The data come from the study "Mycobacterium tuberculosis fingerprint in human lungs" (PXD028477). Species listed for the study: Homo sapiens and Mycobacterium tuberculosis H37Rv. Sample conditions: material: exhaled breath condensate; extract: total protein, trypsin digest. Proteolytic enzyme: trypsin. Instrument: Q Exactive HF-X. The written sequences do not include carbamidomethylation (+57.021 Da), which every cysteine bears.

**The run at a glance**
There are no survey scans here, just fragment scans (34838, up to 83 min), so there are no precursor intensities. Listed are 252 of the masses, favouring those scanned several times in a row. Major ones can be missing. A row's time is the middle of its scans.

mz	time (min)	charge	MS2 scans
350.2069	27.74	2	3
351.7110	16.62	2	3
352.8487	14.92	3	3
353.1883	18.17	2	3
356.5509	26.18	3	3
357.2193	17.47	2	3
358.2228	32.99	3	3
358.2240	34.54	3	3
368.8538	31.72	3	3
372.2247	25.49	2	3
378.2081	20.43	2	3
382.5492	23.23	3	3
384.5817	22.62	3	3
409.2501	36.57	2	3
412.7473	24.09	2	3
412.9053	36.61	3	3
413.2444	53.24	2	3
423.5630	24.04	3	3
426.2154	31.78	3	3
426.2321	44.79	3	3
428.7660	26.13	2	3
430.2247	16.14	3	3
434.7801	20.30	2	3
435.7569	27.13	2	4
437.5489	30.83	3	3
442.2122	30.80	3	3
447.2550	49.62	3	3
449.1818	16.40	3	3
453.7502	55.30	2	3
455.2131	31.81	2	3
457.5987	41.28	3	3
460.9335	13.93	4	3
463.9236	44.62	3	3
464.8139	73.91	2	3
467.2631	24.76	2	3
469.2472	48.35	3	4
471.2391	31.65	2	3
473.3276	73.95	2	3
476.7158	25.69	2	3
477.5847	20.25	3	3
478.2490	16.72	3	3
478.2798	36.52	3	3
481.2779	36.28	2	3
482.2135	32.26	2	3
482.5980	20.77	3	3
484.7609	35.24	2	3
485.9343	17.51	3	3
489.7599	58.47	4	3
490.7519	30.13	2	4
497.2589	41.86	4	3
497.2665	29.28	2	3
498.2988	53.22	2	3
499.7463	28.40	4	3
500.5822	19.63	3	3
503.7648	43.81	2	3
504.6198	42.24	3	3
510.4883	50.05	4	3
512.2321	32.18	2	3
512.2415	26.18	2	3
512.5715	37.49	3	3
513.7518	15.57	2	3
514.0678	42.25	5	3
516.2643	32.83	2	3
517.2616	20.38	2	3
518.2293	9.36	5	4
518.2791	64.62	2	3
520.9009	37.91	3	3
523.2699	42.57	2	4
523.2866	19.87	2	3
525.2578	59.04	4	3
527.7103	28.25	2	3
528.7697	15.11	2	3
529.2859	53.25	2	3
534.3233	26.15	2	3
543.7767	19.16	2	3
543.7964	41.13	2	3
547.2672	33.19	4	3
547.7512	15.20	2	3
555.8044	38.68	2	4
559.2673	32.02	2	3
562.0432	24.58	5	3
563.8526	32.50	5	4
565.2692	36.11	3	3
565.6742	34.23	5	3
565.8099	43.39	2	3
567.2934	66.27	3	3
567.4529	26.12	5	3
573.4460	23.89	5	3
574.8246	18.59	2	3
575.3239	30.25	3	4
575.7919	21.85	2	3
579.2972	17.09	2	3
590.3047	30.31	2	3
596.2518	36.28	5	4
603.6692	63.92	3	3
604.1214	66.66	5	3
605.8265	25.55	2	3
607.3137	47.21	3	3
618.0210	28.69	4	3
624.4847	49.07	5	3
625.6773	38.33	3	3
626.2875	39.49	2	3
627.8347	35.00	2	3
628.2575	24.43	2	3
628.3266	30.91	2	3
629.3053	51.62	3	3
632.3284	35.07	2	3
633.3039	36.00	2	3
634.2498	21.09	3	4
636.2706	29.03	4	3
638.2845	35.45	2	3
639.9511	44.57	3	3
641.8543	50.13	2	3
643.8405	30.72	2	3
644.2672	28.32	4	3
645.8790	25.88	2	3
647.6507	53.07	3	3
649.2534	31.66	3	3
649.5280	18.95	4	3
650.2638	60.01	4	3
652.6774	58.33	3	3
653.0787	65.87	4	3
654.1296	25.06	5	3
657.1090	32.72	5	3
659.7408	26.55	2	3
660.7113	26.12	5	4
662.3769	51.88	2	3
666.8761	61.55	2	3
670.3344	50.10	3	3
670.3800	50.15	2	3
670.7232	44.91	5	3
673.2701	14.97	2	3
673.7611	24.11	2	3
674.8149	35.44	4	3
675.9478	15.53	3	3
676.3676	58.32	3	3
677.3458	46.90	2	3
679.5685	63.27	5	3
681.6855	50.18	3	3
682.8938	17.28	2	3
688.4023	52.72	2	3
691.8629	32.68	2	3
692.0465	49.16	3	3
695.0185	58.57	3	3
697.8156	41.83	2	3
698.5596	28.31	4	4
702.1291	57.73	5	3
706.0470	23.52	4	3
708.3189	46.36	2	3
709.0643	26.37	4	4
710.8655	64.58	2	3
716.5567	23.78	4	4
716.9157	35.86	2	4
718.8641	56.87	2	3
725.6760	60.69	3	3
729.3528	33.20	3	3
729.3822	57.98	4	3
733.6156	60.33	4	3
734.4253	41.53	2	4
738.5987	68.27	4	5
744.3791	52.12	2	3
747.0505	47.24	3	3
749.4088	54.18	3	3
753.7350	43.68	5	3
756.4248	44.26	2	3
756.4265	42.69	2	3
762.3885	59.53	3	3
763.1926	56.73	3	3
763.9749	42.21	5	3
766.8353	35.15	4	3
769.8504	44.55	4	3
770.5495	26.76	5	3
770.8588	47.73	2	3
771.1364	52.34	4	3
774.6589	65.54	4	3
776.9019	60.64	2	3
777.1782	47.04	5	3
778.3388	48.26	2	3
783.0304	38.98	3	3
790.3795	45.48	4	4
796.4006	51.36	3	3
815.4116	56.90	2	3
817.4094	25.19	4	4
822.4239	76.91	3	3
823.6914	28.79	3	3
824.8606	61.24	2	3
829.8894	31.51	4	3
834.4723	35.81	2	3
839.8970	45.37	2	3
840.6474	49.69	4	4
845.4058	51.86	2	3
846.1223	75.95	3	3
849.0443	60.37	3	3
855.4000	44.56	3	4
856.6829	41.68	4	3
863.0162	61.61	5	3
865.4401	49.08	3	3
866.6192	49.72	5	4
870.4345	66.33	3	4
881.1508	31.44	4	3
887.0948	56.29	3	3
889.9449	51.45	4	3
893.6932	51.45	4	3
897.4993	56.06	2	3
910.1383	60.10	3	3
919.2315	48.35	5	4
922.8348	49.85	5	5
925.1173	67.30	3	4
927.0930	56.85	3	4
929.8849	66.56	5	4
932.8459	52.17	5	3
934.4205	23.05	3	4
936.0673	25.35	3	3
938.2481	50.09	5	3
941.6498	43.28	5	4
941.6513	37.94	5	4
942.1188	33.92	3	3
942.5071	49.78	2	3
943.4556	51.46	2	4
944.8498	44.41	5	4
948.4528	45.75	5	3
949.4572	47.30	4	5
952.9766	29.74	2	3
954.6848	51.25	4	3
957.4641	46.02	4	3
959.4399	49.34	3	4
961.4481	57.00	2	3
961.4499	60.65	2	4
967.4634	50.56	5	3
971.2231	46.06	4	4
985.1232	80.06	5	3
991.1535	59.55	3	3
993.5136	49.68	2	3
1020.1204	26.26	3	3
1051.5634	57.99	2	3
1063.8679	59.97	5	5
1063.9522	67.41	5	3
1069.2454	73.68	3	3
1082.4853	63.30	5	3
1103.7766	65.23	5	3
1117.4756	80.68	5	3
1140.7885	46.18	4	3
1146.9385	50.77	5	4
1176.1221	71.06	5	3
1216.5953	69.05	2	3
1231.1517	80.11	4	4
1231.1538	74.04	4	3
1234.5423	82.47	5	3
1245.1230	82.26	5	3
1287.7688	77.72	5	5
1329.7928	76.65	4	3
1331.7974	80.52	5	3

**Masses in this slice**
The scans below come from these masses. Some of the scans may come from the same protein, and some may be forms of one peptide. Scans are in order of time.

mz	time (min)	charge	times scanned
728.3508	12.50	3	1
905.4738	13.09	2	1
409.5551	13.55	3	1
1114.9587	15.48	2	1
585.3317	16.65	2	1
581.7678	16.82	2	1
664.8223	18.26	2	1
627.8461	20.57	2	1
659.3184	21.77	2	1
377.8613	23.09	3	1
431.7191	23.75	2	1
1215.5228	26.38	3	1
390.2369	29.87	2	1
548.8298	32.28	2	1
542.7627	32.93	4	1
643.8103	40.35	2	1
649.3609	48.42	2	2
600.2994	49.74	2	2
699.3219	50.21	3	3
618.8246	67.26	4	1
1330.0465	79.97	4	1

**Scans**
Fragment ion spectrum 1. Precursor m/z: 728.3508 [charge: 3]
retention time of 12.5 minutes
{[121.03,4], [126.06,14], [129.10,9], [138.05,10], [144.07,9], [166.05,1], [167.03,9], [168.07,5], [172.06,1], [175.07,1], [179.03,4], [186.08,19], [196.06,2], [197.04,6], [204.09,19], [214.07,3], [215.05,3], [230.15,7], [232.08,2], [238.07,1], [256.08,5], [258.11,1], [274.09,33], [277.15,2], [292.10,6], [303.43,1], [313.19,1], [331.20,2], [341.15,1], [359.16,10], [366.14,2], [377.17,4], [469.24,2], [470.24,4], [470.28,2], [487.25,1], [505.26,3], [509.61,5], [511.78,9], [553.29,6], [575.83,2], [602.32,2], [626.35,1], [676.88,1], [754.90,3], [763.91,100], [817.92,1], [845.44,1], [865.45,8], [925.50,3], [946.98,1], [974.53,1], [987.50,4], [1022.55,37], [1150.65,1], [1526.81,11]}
Putative IDs:
  SSTTKPPFKPHGSR and O-linked sugar of composition HexNAc1Hex1NeuAc1 (+656.228 Da), position not fixed by the fragments - 90%
Source protein: Histidine-rich glycoprotein (HRG, P04196)
What each peak is: 138.05 (HexNAc fragment oxonium); 144.07 (HexNAc fragment oxonium); 168.07 (HexNAc-2H2O oxonium); 175.07 (b2); 186.08 (HexNAc-H2O oxonium); 204.09 (HexNAc oxonium); 230.15 (int TK); 258.11 (b3-H2O); 274.09 (NeuAc-H2O oxonium); 277.15 (y5 2+); 292.10 (NeuAc oxonium); 313.19 (int TTK-H2O); 331.20 (int TTK); 359.16 (b4-H2O); 366.14 (HexHexNAc oxonium); 377.17 (b4); 470.28 (int KPPF); 487.25 (b5-H2O); 505.26 (b5); 509.61 (Y0 3+); 511.78 (y9 2+); 553.29 (y5); 575.83 (y10 2+); 602.32 (b6); 626.35 (y11 2+); 676.88 (y12 2+); 763.91 (Y0 2+); 865.45 (Y1 2+); 925.50 (y8); 974.53 (b9); 1022.55 (y9); 1150.65 (y10); 1526.81 (Y0)

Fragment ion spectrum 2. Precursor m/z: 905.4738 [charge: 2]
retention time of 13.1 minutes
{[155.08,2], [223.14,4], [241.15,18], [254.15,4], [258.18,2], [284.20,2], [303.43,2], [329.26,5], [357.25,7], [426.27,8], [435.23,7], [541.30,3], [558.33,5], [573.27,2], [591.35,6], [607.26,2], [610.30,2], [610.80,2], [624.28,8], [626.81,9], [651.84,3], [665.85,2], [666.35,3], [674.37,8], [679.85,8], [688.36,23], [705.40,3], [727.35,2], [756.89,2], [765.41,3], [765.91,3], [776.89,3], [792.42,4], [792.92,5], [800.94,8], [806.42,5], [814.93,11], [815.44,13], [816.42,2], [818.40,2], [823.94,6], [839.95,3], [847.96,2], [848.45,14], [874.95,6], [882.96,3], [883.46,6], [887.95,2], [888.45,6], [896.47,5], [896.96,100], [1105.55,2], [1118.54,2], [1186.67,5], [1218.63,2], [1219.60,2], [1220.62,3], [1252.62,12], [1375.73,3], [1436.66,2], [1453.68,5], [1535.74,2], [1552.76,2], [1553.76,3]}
Putative IDs: no peptide assigned

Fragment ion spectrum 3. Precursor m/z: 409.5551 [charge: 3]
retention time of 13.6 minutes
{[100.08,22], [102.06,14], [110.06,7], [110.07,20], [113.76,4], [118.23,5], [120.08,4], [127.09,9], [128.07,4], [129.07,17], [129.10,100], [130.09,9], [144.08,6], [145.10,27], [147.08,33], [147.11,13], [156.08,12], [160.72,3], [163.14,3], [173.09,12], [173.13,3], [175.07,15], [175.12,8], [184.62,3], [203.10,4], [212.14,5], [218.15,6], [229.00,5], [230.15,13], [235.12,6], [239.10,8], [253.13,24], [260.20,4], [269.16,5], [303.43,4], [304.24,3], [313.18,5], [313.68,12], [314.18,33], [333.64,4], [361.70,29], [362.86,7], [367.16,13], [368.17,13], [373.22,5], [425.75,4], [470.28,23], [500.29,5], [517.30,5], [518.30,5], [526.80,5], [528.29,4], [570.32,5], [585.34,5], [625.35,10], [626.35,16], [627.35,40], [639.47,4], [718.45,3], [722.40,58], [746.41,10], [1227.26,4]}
Putative IDs:
  SSTTKPPFKPH - 99%
Source protein: Histidine-rich glycoprotein (HRG, P04196)
What each peak is: 110.07 (immonium H); 120.08 (immonium F); 147.08 (a2); 156.08 (y1); 175.07 (b2); 235.12 (y2-H2O); 253.13 (y2); 313.18 (y5 2+); 361.70 (y6 2+); 373.22 (int PFK); 425.75 (y7 2+); 470.28 (int KPPF); 526.80 (y9 2+); 528.29 (y4); 570.32 (y10 2+); 625.35 (y5); 722.40 (y6)

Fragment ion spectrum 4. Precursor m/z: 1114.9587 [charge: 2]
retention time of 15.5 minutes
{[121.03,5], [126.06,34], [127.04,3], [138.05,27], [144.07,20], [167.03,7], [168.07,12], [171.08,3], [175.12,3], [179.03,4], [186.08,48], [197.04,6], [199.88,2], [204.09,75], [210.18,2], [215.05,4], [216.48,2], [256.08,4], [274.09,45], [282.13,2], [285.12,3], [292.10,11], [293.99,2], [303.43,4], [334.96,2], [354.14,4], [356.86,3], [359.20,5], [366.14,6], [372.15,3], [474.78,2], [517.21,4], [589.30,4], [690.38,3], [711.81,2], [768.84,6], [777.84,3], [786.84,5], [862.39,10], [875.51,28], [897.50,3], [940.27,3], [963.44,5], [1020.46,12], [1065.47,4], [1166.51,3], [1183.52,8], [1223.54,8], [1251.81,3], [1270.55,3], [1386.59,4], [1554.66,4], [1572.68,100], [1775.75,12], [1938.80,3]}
Putative IDs:
  GGSTSYGTGSETESPR with O-linked sugar of composition HexNAc1Hex1NeuAc1 (+656.228 Da) (unlocalised) - 90%
Source protein: Fibrinogen alpha chain (FGA, P02671)
What each peak is: 138.05 (HexNAc fragment oxonium); 144.07 (HexNAc fragment oxonium); 168.07 (HexNAc-2H2O oxonium); 175.12 (y1); 186.08 (HexNAc-H2O oxonium); 204.09 (HexNAc oxonium); 274.09 (NeuAc-H2O oxonium); 285.12 (b4-H2O); 292.10 (NeuAc oxonium); 359.20 (y3); 366.14 (HexHexNAc oxonium); 372.15 (b5-H2O); 589.30 (y5); 786.84 (Y0 2+); 862.39 (y8); 963.44 (y9); 1020.46 (y10); 1166.51 (y11-NH3); 1183.52 (y11); 1270.55 (y12); 1572.68 (Y0); 1775.75 (Y1)

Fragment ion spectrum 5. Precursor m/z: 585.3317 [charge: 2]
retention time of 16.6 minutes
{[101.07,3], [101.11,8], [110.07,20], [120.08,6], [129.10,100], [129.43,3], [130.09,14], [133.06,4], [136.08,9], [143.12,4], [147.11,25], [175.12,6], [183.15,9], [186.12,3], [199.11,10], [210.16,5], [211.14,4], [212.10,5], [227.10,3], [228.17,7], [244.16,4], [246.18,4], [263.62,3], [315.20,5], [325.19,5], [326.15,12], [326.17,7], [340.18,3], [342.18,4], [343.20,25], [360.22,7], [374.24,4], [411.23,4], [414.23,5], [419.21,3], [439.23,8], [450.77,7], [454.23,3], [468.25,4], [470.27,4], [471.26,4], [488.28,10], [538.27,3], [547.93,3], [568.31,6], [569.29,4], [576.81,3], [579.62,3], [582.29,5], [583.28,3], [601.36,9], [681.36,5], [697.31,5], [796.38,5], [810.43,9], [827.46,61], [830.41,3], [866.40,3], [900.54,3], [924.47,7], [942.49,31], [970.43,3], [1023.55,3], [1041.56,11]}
Putative IDs:
  KVDVYGYVVK - 99%
Source protein: Receptor-type tyrosine-protein phosphatase C (PTPRC, P08575)
What each peak is: 101.11 (a1); 129.10 (y1-H2O); 130.09 (y1-NH3); 136.08 (immonium Y); 147.11 (y1); 210.16 (b2-H2O); 211.14 (b2-NH3); 228.17 (b2); 246.18 (y2); 315.20 (a3); 325.19 (b3-H2O); 326.17 (b3-NH3); 343.20 (b3); 414.23 (y7 2+); 454.23 (b8-NH3 2+); 576.81 (prec-NH3 2+); 810.43 (y7-NH3); 827.46 (y7); 924.47 (b8); 942.49 (y8); 1023.55 (b9); 1041.56 (y9)

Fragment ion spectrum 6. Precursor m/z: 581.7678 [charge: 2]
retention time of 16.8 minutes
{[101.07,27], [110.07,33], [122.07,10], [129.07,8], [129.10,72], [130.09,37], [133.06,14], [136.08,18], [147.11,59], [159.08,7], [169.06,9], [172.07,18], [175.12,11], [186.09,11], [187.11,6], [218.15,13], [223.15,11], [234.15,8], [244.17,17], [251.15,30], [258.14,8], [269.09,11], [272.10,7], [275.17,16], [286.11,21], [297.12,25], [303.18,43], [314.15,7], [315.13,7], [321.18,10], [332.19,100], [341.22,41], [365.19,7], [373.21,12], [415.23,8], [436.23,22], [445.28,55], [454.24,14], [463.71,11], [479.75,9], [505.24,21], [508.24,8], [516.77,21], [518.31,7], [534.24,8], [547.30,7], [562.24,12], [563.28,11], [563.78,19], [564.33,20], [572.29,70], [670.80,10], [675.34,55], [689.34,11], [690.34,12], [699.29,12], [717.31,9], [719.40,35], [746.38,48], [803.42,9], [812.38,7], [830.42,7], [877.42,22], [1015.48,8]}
Putative IDs:
  NGNMAGISDQR - 99%
Source protein: Heparin cofactor 2 (SERPIND1, P05546)
What each peak is: 101.07 (immonium Q); 172.07 (b2); 175.12 (y1); 269.09 (b3-NH3); 286.11 (b3); 303.18 (y2); 505.24 (y4); 675.34 (y6); 746.38 (y7); 877.42 (y8)

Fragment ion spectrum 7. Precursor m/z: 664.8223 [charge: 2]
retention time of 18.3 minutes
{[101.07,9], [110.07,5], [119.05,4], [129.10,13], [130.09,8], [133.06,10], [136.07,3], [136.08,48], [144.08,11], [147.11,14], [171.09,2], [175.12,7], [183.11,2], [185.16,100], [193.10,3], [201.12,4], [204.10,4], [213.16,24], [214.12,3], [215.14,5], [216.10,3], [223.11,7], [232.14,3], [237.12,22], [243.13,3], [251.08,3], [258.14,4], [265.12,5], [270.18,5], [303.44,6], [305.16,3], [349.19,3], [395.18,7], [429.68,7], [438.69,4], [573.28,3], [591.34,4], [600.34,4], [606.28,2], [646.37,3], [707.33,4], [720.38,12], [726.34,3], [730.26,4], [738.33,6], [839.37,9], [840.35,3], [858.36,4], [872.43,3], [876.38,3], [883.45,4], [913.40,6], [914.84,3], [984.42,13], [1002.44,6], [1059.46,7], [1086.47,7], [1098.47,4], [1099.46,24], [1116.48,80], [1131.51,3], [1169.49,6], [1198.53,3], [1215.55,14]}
Putative IDs: unidentified

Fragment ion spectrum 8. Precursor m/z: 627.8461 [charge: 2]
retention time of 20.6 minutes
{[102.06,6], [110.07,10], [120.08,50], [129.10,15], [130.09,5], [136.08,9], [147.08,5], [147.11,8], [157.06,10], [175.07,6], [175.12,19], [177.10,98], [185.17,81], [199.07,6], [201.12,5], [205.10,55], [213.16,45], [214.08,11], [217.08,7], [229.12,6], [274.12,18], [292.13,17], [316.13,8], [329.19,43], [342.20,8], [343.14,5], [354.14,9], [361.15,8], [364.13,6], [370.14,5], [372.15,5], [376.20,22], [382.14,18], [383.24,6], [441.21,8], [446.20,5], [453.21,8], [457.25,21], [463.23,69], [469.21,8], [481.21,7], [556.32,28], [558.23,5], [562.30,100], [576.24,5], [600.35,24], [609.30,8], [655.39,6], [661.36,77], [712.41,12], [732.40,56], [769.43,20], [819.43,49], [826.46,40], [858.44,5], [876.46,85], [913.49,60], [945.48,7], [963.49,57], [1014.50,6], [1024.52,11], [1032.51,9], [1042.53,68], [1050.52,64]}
Putative IDs:
  LVESGGGVVQPGR - 99%
Source protein: Immunoglobulin heavy variable 3-30-5 (IGHV3-30-5, P0DP03) (or a close relative)
What each peak is: 102.06 (immonium E); 175.12 (y1); 185.17 (a2); 213.16 (b2); 329.19 (y3); 342.20 (b3); 457.25 (y4); 556.32 (y5); 562.30 (y12-H2O 2+); 655.39 (y6); 712.41 (y7); 769.43 (y8); 826.46 (y9); 913.49 (y10); 1024.52 (y11-H2O); 1042.53 (y11)

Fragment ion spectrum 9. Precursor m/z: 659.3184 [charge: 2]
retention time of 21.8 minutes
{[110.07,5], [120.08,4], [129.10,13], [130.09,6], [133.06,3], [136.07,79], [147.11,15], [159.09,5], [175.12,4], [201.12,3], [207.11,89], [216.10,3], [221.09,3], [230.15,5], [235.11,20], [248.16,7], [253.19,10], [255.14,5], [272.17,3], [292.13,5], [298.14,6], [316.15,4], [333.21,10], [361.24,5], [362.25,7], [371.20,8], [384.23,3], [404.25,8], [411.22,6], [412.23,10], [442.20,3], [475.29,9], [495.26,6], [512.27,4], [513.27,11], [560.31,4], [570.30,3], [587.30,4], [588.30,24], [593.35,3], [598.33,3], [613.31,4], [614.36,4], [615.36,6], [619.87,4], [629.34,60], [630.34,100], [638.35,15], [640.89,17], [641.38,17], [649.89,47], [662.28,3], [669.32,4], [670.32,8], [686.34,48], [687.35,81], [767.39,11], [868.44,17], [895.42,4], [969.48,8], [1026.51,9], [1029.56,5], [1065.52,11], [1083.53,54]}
Putative IDs:
  AYGGTTEYAASVK - 99%
Source protein: Immunoglobulin heavy variable 3-49 (IGHV3-49, A0A0A0MS15)
What each peak is: 129.10 (y1-H2O); 130.09 (y1-NH3); 136.07 (immonium Y); 147.11 (y1); 207.11 (a2); 216.10 (int GGT); 235.11 (b2); 292.13 (b3); 333.21 (y3); 404.25 (y4); 475.29 (y5); 638.35 (y6); 662.28 (b7-H2O); 767.39 (y7); 868.44 (y8); 969.48 (y9); 1026.51 (y10); 1065.52 (y11-H2O); 1083.53 (y11)

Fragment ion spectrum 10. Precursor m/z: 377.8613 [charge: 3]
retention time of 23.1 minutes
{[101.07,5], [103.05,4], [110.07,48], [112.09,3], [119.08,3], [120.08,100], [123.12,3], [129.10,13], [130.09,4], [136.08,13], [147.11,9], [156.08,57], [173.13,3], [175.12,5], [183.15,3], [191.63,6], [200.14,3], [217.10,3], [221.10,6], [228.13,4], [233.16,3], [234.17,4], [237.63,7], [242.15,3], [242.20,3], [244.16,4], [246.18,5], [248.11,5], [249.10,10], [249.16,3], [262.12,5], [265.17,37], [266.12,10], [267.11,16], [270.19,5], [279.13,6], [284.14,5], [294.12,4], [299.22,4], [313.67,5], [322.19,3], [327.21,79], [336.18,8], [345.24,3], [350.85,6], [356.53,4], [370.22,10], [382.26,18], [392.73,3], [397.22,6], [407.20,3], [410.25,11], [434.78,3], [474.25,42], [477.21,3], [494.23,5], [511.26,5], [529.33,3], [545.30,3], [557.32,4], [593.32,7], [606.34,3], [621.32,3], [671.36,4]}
Putative IDs:
  RLGM(+15.99)FNIQH - 99%
Source protein: Alpha-1-antitrypsin (SERPINA1, P01009)
What each peak is: 101.07 (immonium Q); 110.07 (immonium H); 112.09 (immonium R-NH3); 120.08 (immonium F); 156.08 (y1); 200.14 (int NI-CO); 228.13 (int NI); 237.63 (b4 2+); 242.15 (int IQ); 242.20 (a2); 262.12 (int FN); 266.12 (y2-H2O); 267.11 (y2-NH3); 270.19 (b2); 284.14 (y2); 299.22 (a3); 327.21 (b3); 356.53 (prec-CH4SO 3+); 397.22 (y3); 410.25 (b4-CH4SO); 474.25 (b4); 494.23 (y4-NH3); 511.26 (y4); 557.32 (b5-CH4SO); 593.32 (a5); 621.32 (b5); 671.36 (b6-CH4SO)

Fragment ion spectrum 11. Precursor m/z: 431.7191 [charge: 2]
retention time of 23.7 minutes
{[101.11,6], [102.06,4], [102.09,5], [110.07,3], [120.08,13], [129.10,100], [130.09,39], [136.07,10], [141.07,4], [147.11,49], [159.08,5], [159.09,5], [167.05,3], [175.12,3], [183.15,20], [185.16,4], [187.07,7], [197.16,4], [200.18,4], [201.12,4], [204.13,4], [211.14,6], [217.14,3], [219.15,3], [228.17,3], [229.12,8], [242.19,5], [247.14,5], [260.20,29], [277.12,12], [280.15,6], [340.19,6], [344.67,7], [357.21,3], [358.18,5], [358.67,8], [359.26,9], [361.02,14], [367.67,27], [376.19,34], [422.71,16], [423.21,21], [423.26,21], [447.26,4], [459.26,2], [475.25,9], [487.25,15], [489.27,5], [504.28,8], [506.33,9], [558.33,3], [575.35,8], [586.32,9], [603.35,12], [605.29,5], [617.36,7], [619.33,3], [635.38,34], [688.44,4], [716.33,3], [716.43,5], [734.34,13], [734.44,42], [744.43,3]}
Putative IDs: unknown

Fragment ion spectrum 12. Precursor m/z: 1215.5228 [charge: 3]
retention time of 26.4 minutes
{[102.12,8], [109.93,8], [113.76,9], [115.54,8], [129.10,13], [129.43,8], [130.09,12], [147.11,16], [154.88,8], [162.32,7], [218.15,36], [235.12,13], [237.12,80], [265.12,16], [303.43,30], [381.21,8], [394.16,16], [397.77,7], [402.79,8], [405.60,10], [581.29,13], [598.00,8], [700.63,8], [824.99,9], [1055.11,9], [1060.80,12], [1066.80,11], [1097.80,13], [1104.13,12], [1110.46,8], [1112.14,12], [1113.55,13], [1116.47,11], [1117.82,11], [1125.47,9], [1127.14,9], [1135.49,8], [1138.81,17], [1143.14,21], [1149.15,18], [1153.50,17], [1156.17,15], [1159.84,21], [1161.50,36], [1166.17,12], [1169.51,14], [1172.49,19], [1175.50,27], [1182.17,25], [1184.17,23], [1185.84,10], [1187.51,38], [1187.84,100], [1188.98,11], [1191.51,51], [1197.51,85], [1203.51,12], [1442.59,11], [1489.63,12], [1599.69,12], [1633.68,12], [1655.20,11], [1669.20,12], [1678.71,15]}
Putative IDs: unassigned

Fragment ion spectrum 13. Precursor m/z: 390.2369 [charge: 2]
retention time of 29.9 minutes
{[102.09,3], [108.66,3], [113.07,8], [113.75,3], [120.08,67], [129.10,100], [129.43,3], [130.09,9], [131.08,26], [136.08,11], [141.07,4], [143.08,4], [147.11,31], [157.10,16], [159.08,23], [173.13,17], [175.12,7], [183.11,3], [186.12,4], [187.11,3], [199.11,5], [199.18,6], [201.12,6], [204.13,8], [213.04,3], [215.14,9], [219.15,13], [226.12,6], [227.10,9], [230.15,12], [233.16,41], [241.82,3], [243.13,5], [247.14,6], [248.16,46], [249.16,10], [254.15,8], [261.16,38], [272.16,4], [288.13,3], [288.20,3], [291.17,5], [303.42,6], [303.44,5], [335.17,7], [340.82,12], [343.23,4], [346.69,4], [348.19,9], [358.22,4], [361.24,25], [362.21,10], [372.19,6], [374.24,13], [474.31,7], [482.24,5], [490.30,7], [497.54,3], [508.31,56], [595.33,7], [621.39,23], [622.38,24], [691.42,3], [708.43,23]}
Putative IDs:
  ASIFLTK - 99%
Source protein: Immunoglobulin heavy constant mu (IGHM, P01871) (or a close relative)
What each peak is: 120.08 (immonium F); 129.10 (y1-H2O); 130.09 (y1-NH3); 131.08 (a2); 141.07 (b2-H2O); 147.11 (y1); 159.08 (b2); 173.13 (int SI-CO); 183.11 (int SI-H2O); 201.12 (int SI); 215.14 (int LT); 230.15 (y2-H2O); 233.16 (int IF-CO); 248.16 (y2); 254.15 (b3-H2O); 261.16 (int IF); 272.16 (b3); 343.23 (y3-H2O); 348.19 (int SIF); 361.24 (y3); 362.21 (int FLT); 490.30 (y4-H2O); 508.31 (y4); 621.39 (y5); 708.43 (y6)

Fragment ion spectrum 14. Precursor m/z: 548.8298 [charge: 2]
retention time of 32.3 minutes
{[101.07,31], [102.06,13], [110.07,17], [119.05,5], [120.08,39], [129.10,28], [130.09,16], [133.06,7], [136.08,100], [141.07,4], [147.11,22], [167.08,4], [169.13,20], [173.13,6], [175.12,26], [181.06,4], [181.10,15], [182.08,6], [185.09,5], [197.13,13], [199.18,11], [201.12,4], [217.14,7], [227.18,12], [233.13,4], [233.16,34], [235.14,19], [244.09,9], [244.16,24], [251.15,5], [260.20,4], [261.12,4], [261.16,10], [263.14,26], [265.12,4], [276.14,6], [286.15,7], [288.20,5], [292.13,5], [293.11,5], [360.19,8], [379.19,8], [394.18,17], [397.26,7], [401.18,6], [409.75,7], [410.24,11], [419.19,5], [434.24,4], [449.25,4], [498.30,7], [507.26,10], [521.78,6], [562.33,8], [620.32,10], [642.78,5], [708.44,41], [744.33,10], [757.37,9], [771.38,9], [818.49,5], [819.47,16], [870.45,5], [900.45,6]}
Putative IDs:
  LFQPLTHLK - 99%
Source protein: Carboxypeptidase N subunit 2 (CPN2, P22792)
What each peak is: 101.07 (immonium Q); 110.07 (immonium H); 120.08 (immonium F); 129.10 (y1-H2O); 130.09 (y1-NH3); 147.11 (y1); 233.16 (a2); 260.20 (y2); 261.16 (b2); 397.26 (y3); 409.75 (y7-H2O 2+); 410.24 (y7-NH3 2+); 449.25 (int PLTH); 498.30 (y4); 562.33 (int PLTHL); 708.44 (y6); 818.49 (y7-H2O); 819.47 (y7-NH3)

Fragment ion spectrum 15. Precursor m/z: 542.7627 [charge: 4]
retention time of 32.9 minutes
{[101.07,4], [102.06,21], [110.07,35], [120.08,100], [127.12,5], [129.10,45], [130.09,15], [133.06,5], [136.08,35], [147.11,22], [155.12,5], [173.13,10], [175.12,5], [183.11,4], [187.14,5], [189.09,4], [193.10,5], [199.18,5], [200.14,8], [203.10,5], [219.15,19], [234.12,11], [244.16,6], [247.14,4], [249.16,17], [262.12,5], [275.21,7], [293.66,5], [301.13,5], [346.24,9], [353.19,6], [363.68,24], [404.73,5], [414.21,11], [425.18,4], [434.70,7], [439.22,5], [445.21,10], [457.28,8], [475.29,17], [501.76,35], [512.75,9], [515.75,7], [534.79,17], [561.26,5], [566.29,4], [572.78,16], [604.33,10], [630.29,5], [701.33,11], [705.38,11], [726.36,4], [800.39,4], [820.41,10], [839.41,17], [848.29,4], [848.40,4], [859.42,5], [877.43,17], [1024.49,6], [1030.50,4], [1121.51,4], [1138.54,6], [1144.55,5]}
Putative IDs:
  LYHSEAFT(-18.01)VNFGDTEEAKK - 90%
Source protein: Alpha-1-antitrypsin (SERPINA1, P01009)
What each peak is: 102.06 (immonium E); 110.07 (immonium H); 120.08 (immonium F); 129.10 (y1-H2O); 130.09 (y1-NH3); 136.08 (immonium Y); 147.11 (y1); 155.12 (int T(-18.01)V-CO); 183.11 (int T(-18.01)V); 200.14 (int AK); 234.12 (int NF-CO); 249.16 (a2); 262.12 (int NF); 275.21 (y2); 293.66 (y5-H2O 2+); 301.13 (int YH); 346.24 (y3); 353.19 (y6 2+); 414.21 (b3); 425.18 (int HSEA); 439.22 (y8 2+); 457.28 (y4-H2O); 475.29 (y4); 512.75 (y9 2+); 515.75 (b9 2+); 561.26 (y10-NH3 2+); 572.78 (b10 2+); 604.33 (y5); 630.29 (b5); 701.33 (b6); 705.38 (y6); 820.41 (y7); 848.40 (b7); 859.42 (y8-H2O); 877.43 (y8); 1024.49 (y9); 1030.50 (b9); 1121.51 (y10-NH3); 1138.54 (y10); 1144.55 (b10)

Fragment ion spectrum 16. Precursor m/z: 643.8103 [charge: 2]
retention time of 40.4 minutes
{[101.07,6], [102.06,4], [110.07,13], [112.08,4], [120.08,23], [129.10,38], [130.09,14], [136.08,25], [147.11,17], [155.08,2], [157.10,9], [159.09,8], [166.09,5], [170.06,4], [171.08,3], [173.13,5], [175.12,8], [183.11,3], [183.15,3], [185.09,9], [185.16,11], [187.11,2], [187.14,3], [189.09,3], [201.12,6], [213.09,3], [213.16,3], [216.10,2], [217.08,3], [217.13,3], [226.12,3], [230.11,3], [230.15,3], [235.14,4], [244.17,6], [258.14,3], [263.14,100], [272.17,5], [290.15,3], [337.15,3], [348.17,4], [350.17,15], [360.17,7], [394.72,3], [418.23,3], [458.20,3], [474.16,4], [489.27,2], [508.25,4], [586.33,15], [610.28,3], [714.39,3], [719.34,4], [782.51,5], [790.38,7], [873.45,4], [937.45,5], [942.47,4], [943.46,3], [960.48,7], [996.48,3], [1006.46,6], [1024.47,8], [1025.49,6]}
Putative IDs:
  KVETNM(+15.99)AFSPF - 99%
Source protein: Plasma protease C1 inhibitor (SERPING1, P05155)
What each peak is: 102.06 (immonium E); 120.08 (immonium F); 166.09 (y1); 263.14 (y2); 350.17 (y3); 360.17 (b6 2+); 719.34 (b6); 790.38 (b7); 873.45 (b8-CH4SO); 937.45 (b8); 960.48 (b9-CH4SO); 996.48 (a9); 1006.46 (b9-H2O); 1024.47 (b9)

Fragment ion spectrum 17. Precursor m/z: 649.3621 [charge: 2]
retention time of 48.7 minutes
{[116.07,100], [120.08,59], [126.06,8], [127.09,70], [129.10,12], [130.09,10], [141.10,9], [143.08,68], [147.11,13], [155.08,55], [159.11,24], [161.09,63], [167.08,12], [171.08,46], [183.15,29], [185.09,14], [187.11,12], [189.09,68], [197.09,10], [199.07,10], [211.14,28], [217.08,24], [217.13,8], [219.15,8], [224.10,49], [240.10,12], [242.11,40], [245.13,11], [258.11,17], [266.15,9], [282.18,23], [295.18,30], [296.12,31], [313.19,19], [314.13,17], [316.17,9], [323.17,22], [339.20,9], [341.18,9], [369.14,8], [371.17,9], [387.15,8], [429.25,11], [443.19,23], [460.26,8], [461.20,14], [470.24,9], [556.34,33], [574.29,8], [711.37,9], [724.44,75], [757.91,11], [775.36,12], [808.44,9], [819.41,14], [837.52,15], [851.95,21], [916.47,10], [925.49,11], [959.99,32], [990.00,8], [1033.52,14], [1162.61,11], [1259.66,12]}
Putative IDs:
  DPTFIPAPIQAK - 85%
Source protein: Angiotensinogen (AGT, P01019)
What each peak is: 120.08 (immonium F); 129.10 (y1-H2O); 130.09 (y1-NH3); 147.11 (y1); 185.09 (a2); 266.15 (int PAP); 282.18 (int IPA); 296.12 (b3-H2O); 313.19 (int IQA); 314.13 (b3); 339.20 (int PIQ); 429.25 (int FIPA); 443.19 (b4-H2O); 461.20 (b4); 556.34 (y5); 574.29 (b5); 724.44 (y7); 837.52 (y8)

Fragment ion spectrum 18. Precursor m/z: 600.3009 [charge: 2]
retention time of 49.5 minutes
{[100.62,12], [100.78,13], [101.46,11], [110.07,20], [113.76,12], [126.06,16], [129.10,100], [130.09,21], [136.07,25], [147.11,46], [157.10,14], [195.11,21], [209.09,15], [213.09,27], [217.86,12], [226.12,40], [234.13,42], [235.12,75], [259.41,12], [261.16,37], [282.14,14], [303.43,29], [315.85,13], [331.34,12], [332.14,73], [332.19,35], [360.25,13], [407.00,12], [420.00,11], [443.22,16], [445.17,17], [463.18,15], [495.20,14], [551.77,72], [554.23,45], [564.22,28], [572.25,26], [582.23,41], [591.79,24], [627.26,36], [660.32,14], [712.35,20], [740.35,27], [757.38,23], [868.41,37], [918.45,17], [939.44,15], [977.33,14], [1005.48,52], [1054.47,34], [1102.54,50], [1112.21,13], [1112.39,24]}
Putative IDs:
  PPSSEELQANK - 99%
Source protein: Immunoglobulin lambda constant 2 (IGLC2, P0DOY2) (or a close relative)
What each peak is: 129.10 (y1-H2O); 130.09 (y1-NH3); 147.11 (y1); 195.11 (b2); 261.16 (y2); 282.14 (b3); 332.19 (y3); 443.22 (y4-NH3); 551.77 (y10 2+); 591.79 (prec-NH3 2+); 627.26 (b6); 712.35 (a7); 740.35 (b7); 868.41 (b8); 918.45 (y8); 939.44 (b9); 1005.48 (y9); 1102.54 (y10)

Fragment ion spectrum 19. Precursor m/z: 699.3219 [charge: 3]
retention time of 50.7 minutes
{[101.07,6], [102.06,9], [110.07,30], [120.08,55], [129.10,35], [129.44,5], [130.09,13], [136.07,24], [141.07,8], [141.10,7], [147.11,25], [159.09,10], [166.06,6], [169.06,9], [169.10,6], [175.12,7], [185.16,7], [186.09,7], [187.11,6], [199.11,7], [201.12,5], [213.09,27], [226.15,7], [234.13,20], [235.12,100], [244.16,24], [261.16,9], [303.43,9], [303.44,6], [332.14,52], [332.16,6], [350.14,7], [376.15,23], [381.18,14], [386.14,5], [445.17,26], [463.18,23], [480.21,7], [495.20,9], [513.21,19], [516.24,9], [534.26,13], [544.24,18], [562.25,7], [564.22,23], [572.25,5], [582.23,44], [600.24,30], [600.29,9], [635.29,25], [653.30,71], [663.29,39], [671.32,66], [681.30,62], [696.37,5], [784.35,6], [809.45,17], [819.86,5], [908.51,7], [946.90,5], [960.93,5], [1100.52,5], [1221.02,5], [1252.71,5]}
Putative IDs: no reliable match

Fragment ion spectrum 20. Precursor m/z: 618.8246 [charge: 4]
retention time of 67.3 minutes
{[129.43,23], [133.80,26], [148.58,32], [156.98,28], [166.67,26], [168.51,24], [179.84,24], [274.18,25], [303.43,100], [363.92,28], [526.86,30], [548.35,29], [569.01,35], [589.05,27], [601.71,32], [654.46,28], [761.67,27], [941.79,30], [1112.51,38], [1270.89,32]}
Putative IDs: unidentified

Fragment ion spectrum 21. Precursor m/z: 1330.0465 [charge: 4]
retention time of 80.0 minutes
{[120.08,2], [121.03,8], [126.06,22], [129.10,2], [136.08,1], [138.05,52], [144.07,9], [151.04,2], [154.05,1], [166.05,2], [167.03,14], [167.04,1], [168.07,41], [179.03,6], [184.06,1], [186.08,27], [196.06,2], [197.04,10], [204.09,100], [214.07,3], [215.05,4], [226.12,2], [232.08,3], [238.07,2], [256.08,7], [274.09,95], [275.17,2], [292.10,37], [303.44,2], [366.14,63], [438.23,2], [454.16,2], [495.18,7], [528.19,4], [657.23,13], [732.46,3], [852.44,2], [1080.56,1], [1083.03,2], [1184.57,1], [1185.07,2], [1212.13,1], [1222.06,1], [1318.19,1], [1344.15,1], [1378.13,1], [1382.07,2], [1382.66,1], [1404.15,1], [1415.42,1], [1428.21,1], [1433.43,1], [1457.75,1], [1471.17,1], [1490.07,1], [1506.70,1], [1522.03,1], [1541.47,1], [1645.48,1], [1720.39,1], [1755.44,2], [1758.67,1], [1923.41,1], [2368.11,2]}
Putative IDs: no peptide assigned

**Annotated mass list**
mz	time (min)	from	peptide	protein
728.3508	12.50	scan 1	SSTTKPPFKPHGSR and O-linked sugar of composition HexNAc1Hex1NeuAc1 (+656.228 Da), position not fixed by the fragments	HRG
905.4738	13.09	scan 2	not assigned	-
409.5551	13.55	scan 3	SSTTKPPFKPH	HRG
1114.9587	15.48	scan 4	GGSTSYGTGSETESPR and O-linked sugar of composition HexNAc1Hex1NeuAc1 (+656.228 Da), position not fixed by the fragments	FGA
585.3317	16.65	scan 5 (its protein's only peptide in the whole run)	KVDVYGYVVK	PTPRC (rests on one peptide)
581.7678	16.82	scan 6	NGNMAGISDQR	SERPIND1
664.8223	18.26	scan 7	not assigned	-
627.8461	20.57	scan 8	LVESGGGVVQPGR	IGHV3-30-5 (or a close relative)
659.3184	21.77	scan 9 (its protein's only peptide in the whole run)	AYGGTTEYAASVK	IGHV3-49 (rests on one peptide)
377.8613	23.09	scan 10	RLGM(+15.99)FNIQH	SERPINA1
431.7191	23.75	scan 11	not assigned	-
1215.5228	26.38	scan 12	not assigned	-
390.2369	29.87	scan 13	ASIFLTK	IGHM (or a close relative)
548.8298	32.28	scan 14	LFQPLTHLK	CPN2
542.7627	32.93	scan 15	LYHSEAFT(-18.01)VNFGDTEEAKK	SERPINA1
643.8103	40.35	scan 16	KVETNM(+15.99)AFSPF	SERPING1
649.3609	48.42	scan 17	DPTFIPAPIQAK	AGT
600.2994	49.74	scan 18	PPSSEELQANK	IGLC2 (or a close relative)
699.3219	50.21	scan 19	not assigned	-
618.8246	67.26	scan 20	not assigned	-
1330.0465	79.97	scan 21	not assigned	-

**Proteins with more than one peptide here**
- Scans 1 and 3: 2 peptides of Histidine-rich glycoprotein (HRG, P04196). These scans cover residues 271-284 of its 525 residues.
- Scans 10 and 15: 2 peptides of Alpha-1-antitrypsin (SERPINA1, P01009). These scans cover residues 161-179 and 247-255 of its 418 residues.